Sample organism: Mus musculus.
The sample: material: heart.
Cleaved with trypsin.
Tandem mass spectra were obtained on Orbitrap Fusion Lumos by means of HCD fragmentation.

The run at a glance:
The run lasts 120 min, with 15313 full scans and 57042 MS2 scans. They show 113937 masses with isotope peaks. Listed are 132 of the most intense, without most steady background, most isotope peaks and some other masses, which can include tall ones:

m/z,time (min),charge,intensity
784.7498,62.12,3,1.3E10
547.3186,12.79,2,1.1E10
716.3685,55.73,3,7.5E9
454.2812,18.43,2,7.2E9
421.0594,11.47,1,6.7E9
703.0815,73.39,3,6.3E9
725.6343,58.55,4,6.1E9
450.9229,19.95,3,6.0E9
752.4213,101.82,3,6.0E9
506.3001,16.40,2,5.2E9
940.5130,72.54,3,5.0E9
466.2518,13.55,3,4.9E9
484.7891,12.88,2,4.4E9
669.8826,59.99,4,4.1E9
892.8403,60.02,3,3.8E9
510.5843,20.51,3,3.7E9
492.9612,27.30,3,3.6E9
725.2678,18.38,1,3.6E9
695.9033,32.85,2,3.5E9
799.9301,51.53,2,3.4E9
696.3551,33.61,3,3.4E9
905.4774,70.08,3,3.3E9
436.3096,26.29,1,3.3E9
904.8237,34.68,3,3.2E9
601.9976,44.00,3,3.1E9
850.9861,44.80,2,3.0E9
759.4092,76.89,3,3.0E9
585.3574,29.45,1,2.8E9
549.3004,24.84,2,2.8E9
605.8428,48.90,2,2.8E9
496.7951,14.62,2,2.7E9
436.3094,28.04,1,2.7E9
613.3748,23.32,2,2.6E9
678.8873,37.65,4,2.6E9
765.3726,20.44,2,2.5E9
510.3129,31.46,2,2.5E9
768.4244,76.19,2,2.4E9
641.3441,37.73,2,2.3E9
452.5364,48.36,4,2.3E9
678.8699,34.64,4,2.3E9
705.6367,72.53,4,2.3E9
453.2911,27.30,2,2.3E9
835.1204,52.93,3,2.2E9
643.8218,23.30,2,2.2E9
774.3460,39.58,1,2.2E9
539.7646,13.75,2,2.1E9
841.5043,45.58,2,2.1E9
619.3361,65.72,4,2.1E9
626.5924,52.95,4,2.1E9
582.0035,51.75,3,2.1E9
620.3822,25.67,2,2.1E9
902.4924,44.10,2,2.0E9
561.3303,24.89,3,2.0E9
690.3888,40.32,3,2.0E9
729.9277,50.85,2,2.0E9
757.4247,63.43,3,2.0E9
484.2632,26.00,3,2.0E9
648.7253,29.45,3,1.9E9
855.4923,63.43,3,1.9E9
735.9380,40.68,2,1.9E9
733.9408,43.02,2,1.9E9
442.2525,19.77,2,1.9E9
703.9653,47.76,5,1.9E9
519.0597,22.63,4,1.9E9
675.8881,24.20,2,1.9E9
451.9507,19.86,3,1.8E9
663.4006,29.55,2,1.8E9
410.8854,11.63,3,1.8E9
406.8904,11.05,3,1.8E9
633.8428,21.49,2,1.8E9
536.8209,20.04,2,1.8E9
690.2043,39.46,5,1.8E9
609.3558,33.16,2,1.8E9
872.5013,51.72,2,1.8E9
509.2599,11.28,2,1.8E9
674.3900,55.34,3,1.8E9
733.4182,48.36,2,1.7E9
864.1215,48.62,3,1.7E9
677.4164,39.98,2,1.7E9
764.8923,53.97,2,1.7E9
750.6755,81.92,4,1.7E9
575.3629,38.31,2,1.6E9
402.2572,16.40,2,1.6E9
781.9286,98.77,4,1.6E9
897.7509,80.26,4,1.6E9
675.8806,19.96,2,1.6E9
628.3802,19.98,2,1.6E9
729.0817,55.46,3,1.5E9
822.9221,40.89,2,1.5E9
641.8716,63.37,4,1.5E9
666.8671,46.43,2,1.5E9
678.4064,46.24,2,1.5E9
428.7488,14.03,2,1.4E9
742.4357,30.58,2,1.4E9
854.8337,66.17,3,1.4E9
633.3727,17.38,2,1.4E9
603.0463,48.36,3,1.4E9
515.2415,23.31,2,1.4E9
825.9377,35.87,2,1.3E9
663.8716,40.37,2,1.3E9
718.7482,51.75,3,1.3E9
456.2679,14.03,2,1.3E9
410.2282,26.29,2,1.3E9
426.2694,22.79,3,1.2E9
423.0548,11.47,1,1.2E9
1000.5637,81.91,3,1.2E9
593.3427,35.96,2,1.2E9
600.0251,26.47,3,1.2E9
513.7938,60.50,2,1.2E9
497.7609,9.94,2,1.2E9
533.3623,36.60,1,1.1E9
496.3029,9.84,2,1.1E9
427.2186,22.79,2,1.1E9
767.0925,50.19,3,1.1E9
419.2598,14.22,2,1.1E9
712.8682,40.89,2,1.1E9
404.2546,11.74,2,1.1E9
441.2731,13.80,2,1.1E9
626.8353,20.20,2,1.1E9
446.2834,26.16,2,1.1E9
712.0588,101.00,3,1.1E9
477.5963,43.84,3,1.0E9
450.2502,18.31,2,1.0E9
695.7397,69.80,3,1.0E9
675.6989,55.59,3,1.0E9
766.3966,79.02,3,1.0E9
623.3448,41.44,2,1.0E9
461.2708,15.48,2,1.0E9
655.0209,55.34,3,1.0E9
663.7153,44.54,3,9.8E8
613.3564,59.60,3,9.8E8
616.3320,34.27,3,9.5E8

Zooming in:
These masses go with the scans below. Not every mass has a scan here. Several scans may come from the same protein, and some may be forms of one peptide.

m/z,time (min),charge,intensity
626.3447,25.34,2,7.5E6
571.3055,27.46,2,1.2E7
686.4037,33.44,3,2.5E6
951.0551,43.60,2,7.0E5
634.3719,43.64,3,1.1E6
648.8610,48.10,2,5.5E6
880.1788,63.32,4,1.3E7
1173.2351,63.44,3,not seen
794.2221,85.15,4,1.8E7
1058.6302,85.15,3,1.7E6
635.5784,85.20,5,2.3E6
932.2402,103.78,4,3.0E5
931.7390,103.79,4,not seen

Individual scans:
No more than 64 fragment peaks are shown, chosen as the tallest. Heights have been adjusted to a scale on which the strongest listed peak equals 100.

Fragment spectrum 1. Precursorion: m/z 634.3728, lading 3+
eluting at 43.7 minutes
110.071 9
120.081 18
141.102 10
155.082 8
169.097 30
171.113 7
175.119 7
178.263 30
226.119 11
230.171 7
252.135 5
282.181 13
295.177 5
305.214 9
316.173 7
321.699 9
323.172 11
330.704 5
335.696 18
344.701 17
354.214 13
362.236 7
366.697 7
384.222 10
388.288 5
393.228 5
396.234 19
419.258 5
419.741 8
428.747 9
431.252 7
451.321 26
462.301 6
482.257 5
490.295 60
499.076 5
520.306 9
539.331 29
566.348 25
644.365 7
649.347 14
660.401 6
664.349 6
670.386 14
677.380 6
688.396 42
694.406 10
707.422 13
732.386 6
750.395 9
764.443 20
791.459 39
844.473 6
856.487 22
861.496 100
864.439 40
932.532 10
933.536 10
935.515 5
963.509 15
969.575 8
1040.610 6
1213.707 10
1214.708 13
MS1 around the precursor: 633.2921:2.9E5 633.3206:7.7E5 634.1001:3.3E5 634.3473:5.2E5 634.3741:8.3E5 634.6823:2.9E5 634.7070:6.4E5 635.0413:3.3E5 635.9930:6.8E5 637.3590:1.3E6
Fragment matches: [(175.119, "y1"), (539.331, "y5"), (707.422, "y7"), (354.214, "y7²⁺"), (764.443, "y8"), (861.496, "y9"), (431.252, "y9²⁺"), (932.532, "y10"), (1213.707, "y13"), (362.236, "b1"), (490.295, "b2"), (688.396, "b4"), (856.487, "b6"), (969.575, "b7"), (1040.610, "b8"), (844.473, "y9-NH3"), (670.386, "b4-H2O"), (462.301, "a2"), (660.401, "a4"), (141.102, "internal-PA-CO"), (155.082, "internal-PG"), (169.097, "internal-PA"), (226.119, "internal-QP"), (252.135, "internal-PGP"), (282.181, "internal-PAL"), (323.172, "internal-APGP"), (305.214, "cleaved tag"), (933.536, "y10 M+1"), (1214.708, "y13 M+1")]
Sequence: [+304.2071]-GQPTPALAPGPAPAPVR, probability 99%
Protein: DnaJ homolog subfamily B member 6 (Dnajb6, O54946)

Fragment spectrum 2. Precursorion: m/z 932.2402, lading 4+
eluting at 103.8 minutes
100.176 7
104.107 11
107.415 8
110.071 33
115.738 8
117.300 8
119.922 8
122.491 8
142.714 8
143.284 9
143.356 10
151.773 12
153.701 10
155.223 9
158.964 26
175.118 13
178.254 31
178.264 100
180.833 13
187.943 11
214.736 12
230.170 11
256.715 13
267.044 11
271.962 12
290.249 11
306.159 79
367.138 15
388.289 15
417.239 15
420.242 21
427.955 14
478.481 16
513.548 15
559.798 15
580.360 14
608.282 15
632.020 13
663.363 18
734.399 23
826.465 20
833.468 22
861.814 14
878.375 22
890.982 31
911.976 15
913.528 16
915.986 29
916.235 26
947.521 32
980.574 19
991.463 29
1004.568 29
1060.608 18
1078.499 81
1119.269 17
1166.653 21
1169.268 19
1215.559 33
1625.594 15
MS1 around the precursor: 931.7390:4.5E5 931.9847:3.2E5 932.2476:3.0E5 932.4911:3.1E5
Fragment matches: [(175.118, "y1"), (306.159, "y2"), (878.375, "y7"), (991.463, "y8"), (1078.499, "y9"), (1215.559, "y10"), (608.282, "y10²⁺"), (420.242, "b1"), (663.363, "b4"), (734.399, "b5"), (833.468, "b6"), (826.465, "b10²⁺"), (890.982, "b11²⁺"), (947.521, "b12²⁺"), (1060.608, "b14²⁺"), (110.071, "H immonium")]
Sequence: [+304.2071]-DAATAVEQEK[+304.2071]EILLEM[+15.9949]IHSIQNSQDMR at M+2, probability 99%
Protein: BAG family molecular chaperone regulator 2 (Bag2, Q91YN9)

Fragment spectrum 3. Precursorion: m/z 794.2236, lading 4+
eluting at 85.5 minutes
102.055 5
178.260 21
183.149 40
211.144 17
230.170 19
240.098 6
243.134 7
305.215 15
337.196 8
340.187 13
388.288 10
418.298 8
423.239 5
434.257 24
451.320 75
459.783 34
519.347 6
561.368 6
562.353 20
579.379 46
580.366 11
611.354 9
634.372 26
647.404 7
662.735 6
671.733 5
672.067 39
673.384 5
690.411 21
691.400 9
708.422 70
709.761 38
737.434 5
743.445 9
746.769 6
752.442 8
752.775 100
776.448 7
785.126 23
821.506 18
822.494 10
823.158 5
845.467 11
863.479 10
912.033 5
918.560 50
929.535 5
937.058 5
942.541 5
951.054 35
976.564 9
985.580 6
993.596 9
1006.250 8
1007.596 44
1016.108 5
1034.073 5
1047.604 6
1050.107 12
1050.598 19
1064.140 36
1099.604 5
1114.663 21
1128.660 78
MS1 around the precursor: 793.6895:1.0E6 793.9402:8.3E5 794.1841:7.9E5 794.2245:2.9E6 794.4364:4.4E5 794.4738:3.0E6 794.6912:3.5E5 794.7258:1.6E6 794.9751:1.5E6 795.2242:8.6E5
Fragment matches: [(451.320, "y1"), (579.379, "y2"), (708.422, "y3"), (821.506, "y4"), (918.560, "y5"), (459.783, "y5²⁺"), (1047.604, "y6"), (434.257, "b1"), (611.354, "b5²⁺"), (951.054, "b11²⁺"), (634.372, "b11³⁺"), (1007.596, "b12²⁺"), (672.067, "b12³⁺"), (1064.140, "b13²⁺"), (709.761, "b13³⁺"), (1128.660, "b14²⁺"), (752.775, "b14³⁺"), (785.126, "b15³⁺"), (561.368, "y2-H2O"), (562.353, "y2-NH3"), (690.411, "y3-H2O"), (691.400, "y3-NH3"), (912.033, "y13-NH3²⁺"), (737.434, "b7-NH3²⁺"), (942.541, "b11-NH3²⁺"), (183.149, "internal-PI-CO"), (211.144, "internal-PI"), (243.134, "internal-EI"), (340.187, "internal-LEP"), (102.055, "E immonium"), (305.215, "cleaved tag")]
Sequence: [+304.2071]-EPEK[+304.2071]EIRPALELLEPIEQK[+304.2071], probability 99%
Protein: Rab GDP dissociation inhibitor beta (Gdi2, Q61598)

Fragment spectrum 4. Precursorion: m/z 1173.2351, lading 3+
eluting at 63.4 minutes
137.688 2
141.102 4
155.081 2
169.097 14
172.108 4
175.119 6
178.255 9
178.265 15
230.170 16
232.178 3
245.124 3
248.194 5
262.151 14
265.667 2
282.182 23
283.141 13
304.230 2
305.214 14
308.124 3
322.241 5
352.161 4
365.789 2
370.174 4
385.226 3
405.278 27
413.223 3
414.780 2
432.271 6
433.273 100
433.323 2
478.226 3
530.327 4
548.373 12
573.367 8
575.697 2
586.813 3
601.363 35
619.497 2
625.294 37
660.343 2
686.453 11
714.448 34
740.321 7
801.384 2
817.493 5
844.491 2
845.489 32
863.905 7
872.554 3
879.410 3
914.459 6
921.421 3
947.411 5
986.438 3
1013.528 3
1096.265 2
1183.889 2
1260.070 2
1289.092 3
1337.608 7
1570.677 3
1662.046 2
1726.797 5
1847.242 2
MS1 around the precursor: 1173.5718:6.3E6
Fragment matches: [(175.119, "y1"), (262.151, "y2"), (478.226, "y4"), (625.294, "y5"), (740.321, "y6"), (586.813, "y7²⁺"), (1726.797, "y12"), (863.905, "y12²⁺"), (921.421, "y13²⁺"), (1260.070, "y19²⁺"), (433.273, "b1"), (530.327, "b2"), (601.363, "b3"), (714.448, "b4"), (845.489, "b5"), (245.124, "y2-NH3"), (405.278, "a1"), (573.367, "a3"), (686.453, "a4"), (817.493, "a5"), (141.102, "internal-PA-CO"), (155.081, "internal-PG"), (169.097, "internal-PA"), (282.182, "internal-PAI"), (283.141, "internal-PGQ"), (308.124, "internal-SYG"), (370.174, "internal-PGQS"), (413.223, "internal-PAIM"), (305.214, "cleaved tag")]
Sequence: [+304.2071]-QPAIMPGQSYGLEDGSC[+57.0215]SYK[+304.2071]DFSESR, probability 99%
Protein: Heterogeneous nuclear ribonucleoprotein L (Hnrnpl, Q8R081)

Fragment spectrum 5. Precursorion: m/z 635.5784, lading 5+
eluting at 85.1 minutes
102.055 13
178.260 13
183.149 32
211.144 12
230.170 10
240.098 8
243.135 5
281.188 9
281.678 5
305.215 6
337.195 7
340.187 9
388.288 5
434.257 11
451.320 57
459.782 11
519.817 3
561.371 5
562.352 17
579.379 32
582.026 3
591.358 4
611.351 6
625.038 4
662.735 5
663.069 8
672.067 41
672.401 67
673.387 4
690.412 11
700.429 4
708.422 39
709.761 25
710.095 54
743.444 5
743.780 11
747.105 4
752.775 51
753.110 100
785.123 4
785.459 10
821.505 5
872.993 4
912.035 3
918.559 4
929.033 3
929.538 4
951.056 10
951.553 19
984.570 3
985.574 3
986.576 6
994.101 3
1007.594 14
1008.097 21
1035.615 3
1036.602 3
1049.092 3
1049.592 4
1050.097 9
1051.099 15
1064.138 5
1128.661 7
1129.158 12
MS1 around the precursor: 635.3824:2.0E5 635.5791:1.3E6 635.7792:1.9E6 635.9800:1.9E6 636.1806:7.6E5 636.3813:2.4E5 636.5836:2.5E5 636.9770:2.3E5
The same neutral mass as scan 3, at another charge and at about the same time. Shared peaks include that scan's b14³⁺, b15³⁺, y1, y2, y3, y4, y5 and y5²⁺.
Fragment matches: [(451.320, "y1"), (579.379, "y2"), (708.422, "y3"), (821.505, "y4"), (918.559, "y5"), (459.782, "y5²⁺"), (434.257, "b1"), (611.351, "b5²⁺"), (591.358, "b10³⁺"), (951.056, "b11²⁺"), (1007.594, "b12²⁺"), (672.067, "b12³⁺"), (1064.138, "b13²⁺"), (709.761, "b13³⁺"), (1128.661, "b14²⁺"), (752.775, "b14³⁺"), (785.123, "b15³⁺"), (561.371, "y2-H2O"), (562.352, "y2-NH3"), (281.678, "y2-NH3²⁺"), (690.412, "y3-H2O"), (912.035, "y13-NH3²⁺"), (785.459, "b8-H2O²⁺"), (183.149, "internal-PI-CO"), (211.144, "internal-PI"), (243.135, "internal-EI"), (340.187, "internal-LEP"), (102.055, "E immonium"), (305.215, "cleaved tag"), (672.401, "b12³⁺ M+1"), (710.095, "b13³⁺ M+1"), (753.110, "b14³⁺ M+1"), (951.553, "b11²⁺ M+1"), (1008.097, "b12²⁺ M+1"), (1129.158, "b14²⁺ M+1")]
Sequence: [+304.2071]-EPEK[+304.2071]EIRPALELLEPIEQK[+304.2071], probability 99%
Protein: Rab GDP dissociation inhibitor beta (Gdi2, Q61598)

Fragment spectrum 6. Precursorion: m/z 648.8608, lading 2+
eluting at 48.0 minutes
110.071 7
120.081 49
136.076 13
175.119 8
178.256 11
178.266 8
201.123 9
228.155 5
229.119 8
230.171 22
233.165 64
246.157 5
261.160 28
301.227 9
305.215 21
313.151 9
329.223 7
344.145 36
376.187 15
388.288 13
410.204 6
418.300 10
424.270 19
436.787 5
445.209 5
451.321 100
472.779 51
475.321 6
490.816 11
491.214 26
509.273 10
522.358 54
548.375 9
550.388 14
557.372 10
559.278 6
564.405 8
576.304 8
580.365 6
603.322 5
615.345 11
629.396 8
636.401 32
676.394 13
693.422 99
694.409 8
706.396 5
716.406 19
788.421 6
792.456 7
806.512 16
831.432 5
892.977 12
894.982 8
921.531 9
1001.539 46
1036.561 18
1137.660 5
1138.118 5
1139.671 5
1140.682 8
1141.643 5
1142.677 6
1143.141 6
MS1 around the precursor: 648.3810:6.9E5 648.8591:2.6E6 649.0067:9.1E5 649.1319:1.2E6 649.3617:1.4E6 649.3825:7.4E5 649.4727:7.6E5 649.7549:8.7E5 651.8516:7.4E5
Fragment matches: [(451.321, "y1"), (522.358, "y2"), (636.401, "y3"), (693.422, "y4"), (806.512, "y5"), (921.531, "y6"), (1036.561, "y7"), (261.160, "b2"), (376.187, "b3"), (491.214, "b4"), (676.394, "y4-NH3"), (233.165, "a2"), (201.123, "internal-LD-CO"), (229.119, "internal-LD"), (344.145, "internal-LDD"), (120.081, "F immonium"), (305.215, "cleaved tag")]
Sequence: FLDDLGNAK[+304.2071], probability 99%
Protein: BAG family molecular chaperone regulator 2 (Bag2, Q91YN9)

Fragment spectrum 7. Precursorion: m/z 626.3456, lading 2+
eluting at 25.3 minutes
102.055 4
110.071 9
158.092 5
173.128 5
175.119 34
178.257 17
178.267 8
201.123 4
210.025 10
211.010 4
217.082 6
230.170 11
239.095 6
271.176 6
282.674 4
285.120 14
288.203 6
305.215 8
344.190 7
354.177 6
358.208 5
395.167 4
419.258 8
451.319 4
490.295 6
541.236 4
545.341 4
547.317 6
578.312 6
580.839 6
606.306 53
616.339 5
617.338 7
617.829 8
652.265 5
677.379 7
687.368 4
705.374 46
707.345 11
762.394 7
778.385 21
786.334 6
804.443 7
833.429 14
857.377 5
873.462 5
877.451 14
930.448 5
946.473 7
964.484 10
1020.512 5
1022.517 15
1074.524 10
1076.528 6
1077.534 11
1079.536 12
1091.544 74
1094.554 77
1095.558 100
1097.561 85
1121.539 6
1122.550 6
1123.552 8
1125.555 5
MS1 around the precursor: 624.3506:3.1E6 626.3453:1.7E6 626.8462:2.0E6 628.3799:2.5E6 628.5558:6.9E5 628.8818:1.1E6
Fragment matches: [(175.119, "y1"), (288.203, "y2"), (545.341, "y5"), (705.374, "y6"), (762.394, "y7"), (833.429, "y8"), (419.258, "b1"), (490.295, "b2"), (547.317, "b3"), (707.345, "b4"), (778.385, "b5"), (877.451, "b6"), (964.484, "b7"), (158.092, "y1-NH3"), (271.176, "y2-NH3"), (358.208, "y3-NH3"), (687.368, "y6-H2O"), (946.473, "b7-H2O"), (617.338, "p-H2O²⁺"), (617.829, "p-NH3²⁺"), (305.215, "cleaved tag")]
Sequence: [+304.2071]-NAGC[+57.0215]AVSLR, probability 99%
Protein: Cytochrome c oxidase assembly protein COX16 homolog, mitochondrial (S2bpcox16, E9PVN6)

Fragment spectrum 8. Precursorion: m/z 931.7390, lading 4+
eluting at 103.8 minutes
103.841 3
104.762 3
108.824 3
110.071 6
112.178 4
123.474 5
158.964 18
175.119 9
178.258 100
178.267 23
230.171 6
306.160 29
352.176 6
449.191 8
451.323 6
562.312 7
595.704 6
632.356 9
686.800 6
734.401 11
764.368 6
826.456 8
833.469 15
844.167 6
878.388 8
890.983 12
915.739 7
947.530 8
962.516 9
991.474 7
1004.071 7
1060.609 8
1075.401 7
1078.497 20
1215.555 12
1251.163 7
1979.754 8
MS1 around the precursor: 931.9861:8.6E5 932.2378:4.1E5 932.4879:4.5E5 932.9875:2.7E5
Fragment matches: [(175.119, "y1"), (306.160, "y2"), (878.388, "y7"), (991.474, "y8"), (1078.497, "y9"), (1215.555, "y10"), (562.312, "b3"), (734.401, "b5"), (833.469, "b6"), (962.516, "b7"), (826.456, "b10²⁺"), (890.983, "b11²⁺"), (947.530, "b12²⁺"), (1004.071, "b13²⁺"), (1060.609, "b14²⁺"), (915.739, "p-CH4SO⁴⁺"), (110.071, "H immonium")]
Sequence: [+304.2071]-DAATAVEQEK[+304.2071]EILLEM[+15.9949]IHSIQNSQDMR, probability 99%
Protein: BAG family molecular chaperone regulator 2 (Bag2, Q91YN9)

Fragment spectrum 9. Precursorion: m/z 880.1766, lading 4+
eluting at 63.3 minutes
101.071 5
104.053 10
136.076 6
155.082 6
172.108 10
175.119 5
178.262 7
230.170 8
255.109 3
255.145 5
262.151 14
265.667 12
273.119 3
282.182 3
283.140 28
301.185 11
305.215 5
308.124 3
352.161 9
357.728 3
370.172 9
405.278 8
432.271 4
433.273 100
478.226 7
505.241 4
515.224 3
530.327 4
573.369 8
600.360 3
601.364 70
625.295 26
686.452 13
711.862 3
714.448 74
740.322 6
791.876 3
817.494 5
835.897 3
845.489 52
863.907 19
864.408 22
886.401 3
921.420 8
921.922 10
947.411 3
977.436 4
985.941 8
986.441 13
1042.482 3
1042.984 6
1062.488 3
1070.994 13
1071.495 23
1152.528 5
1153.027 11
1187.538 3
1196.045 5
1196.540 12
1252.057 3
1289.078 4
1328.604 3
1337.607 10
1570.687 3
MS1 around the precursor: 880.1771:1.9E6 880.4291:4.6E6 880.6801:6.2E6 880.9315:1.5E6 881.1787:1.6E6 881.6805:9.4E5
Same neutral mass as scan 4, at another charge and at about the same time. Shared peaks include scan 4's b5, y1, y2, y4, y5, y6, y12²⁺ and y13²⁺.
Fragment matches: [(175.119, "y1"), (262.151, "y2"), (478.226, "y4"), (625.295, "y5"), (740.322, "y6"), (711.862, "y9²⁺"), (791.876, "y10²⁺"), (863.907, "y12²⁺"), (921.420, "y13²⁺"), (985.941, "y14²⁺"), (1042.482, "y15²⁺"), (1070.994, "y16²⁺"), (1152.528, "y17²⁺"), (1196.045, "y18²⁺"), (433.273, "b1"), (530.327, "b2"), (601.364, "b3"), (714.448, "b4"), (845.489, "b5"), (977.436, "y14-NH3²⁺"), (1062.488, "y16-NH3²⁺"), (1187.538, "y18-NH3²⁺"), (1328.604, "y21-NH3²⁺"), (405.278, "a1"), (573.369, "a3"), (686.452, "a4"), (817.494, "a5"), (155.082, "internal-PG"), (255.109, "internal-GQS-H2O"), (273.119, "internal-GQS"), (282.182, "internal-PAI"), (283.140, "internal-PGQ"), (308.124, "internal-SYG"), (370.172, "internal-PGQS"), (101.071, "Q immonium"), (104.053, "M immonium"), (136.076, "Y immonium"), (305.215, "cleaved tag"), (864.408, "y12²⁺ M+1"), (921.922, "y13²⁺ M+1"), (986.441, "y14²⁺ M+1"), (1042.984, "y15²⁺ M+1"), (1071.495, "y16²⁺ M+1"), (1153.027, "y17²⁺ M+1"), (1196.540, "y18²⁺ M+1")]
Sequence: [+304.2071]-QPAIMPGQSYGLEDGSC[+57.0215]SYK[+304.2071]DFSESR, probability 99%
Protein: Heterogeneous nuclear ribonucleoprotein L (Hnrnpl, Q8R081)

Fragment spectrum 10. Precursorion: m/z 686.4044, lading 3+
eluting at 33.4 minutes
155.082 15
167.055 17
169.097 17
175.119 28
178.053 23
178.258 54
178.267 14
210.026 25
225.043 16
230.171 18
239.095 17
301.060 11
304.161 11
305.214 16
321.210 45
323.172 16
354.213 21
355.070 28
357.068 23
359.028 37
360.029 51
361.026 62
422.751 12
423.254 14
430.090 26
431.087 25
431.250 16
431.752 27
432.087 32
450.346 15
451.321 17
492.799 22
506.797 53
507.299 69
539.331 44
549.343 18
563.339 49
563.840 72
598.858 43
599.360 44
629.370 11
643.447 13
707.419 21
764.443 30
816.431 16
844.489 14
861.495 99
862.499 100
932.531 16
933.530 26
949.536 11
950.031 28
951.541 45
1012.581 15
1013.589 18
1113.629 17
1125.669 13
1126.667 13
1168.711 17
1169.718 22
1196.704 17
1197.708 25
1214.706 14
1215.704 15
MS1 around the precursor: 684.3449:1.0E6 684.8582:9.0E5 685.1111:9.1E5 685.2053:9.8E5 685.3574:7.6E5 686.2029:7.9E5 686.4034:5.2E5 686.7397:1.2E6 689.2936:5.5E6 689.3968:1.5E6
Against scan 1, the neutral mass is about 156.09 Da heavier. The peaks in common include that scan's y1, y5, y7, y7²⁺, y8, y9, y9²⁺ and y10. Shifted by that mass: scan 1's b4 to 844.489 (b5 here), b6 to 1012.581 (b7 here), b7 to 1125.669 (b8 here), b8 to 1196.704 (b9 here).
Fragment matches: [(175.119, "y1"), (539.331, "y5"), (707.419, "y7"), (354.213, "y7²⁺"), (764.443, "y8"), (861.495, "y9"), (431.250, "y9²⁺"), (932.531, "y10"), (844.489, "b5"), (422.751, "b5²⁺"), (1012.581, "b7"), (506.797, "b7²⁺"), (1125.669, "b8"), (563.339, "b8²⁺"), (1196.704, "b9"), (598.858, "b9²⁺"), (629.370, "b3-NH3"), (933.530, "b17-NH3²⁺"), (1168.711, "a9"), (323.172, "internal-APGP"), (305.214, "cleaved tag"), (599.360, "b9²⁺ M+1"), (862.499, "y9 M+1"), (1013.589, "b7 M+1"), (1126.667, "b8 M+1"), (1169.718, "a9 M+1")]
Sequence: [+304.2071]-RGQPTPALAPGPAPAPVR, probability 90%
Protein: DnaJ homolog subfamily B member 6 (Dnajb6, O54946)

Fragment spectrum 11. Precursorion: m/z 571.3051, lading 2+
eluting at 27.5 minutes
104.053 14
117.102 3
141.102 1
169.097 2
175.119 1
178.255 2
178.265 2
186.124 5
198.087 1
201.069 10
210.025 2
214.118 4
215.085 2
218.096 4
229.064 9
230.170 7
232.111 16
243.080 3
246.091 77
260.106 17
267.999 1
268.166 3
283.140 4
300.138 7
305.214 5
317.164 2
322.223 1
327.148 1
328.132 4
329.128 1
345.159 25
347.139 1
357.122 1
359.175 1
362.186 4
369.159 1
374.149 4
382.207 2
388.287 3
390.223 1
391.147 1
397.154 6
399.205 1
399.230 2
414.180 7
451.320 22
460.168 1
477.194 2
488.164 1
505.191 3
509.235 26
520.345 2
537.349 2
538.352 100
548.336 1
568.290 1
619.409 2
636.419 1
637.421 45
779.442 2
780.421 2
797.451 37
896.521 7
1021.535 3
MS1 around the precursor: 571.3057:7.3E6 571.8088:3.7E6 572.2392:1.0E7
Fragment matches: [(451.320, "y1"), (538.352, "y2"), (637.421, "y3"), (797.451, "y4"), (399.230, "y4²⁺"), (896.521, "y5"), (246.091, "b2"), (345.159, "b3"), (505.191, "b4"), (520.345, "y2-H2O"), (619.409, "y3-H2O"), (779.442, "y4-H2O"), (780.421, "y4-NH3"), (390.223, "y4-H2O²⁺"), (229.064, "b2-NH3"), (327.148, "b3-H2O"), (328.132, "b3-NH3"), (488.164, "b4-NH3"), (218.096, "a2"), (317.164, "a3"), (477.194, "a4"), (186.124, "internal-NV-CO"), (214.118, "internal-NV"), (232.111, "internal-VC[+57.0215]-CO"), (260.106, "internal-VC[+57.0215]"), (329.128, "internal-C[+57.0215]VS-H2O"), (347.139, "internal-C[+57.0215]VS"), (359.175, "internal-VC[+57.0215]V"), (374.149, "internal-NVC[+57.0215]"), (104.053, "M immonium"), (305.214, "cleaved tag")]
Sequence: MNVC[+57.0215]VSK[+304.2071], probability 98%
Protein: Heterogeneous nuclear ribonucleoprotein L (Hnrnpl, Q8R081)

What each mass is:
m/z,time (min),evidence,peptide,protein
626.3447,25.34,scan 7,[+304.2071]-NAGC[+57.0215]AVSLR,S2bpcox16
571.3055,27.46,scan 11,MNVC[+57.0215]VSK[+304.2071],Hnrnpl
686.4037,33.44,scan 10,[+304.2071]-RGQPTPALAPGPAPAPVR,Dnajb6
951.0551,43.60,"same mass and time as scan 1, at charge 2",[+304.2071]-GQPTPALAPGPAPAPVR,Dnajb6
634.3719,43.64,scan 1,[+304.2071]-GQPTPALAPGPAPAPVR,Dnajb6
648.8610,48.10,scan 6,FLDDLGNAK[+304.2071],Bag2
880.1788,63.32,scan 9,[+304.2071]-QPAIMPGQSYGLEDGSC[+57.0215]SYK[+304.2071]DFSESR,Hnrnpl
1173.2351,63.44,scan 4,[+304.2071]-QPAIMPGQSYGLEDGSC[+57.0215]SYK[+304.2071]DFSESR,Hnrnpl
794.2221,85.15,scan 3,[+304.2071]-EPEK[+304.2071]EIRPALELLEPIEQK[+304.2071],Gdi2
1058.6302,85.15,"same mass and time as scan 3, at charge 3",[+304.2071]-EPEK[+304.2071]EIRPALELLEPIEQK[+304.2071],Gdi2
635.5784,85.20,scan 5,[+304.2071]-EPEK[+304.2071]EIRPALELLEPIEQK[+304.2071],Gdi2
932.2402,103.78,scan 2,[+304.2071]-DAATAVEQEK[+304.2071]EILLEM[+15.9949]IHSIQNSQDMR at M+2,Bag2
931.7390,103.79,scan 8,[+304.2071]-DAATAVEQEK[+304.2071]EILLEM[+15.9949]IHSIQNSQDMR,Bag2

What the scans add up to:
- Scans 1 and 10: 2 peptides of DnaJ homolog subfamily B member 6 (Dnajb6, O54946). These scans cover residues 246-263 of its 365 residues.
- Scans 2, 6 and 8: 2 peptides of BAG family molecular chaperone regulator 2 (Bag2, Q91YN9). These scans cover residues 44-70 and 124-132 of its 210 residues.
- Scans 4, 9 and 11: 2 peptides of Heterogeneous nuclear ribonucleoprotein L (Hnrnpl, Q8R081). These scans cover residues 446-478 of its 586 residues.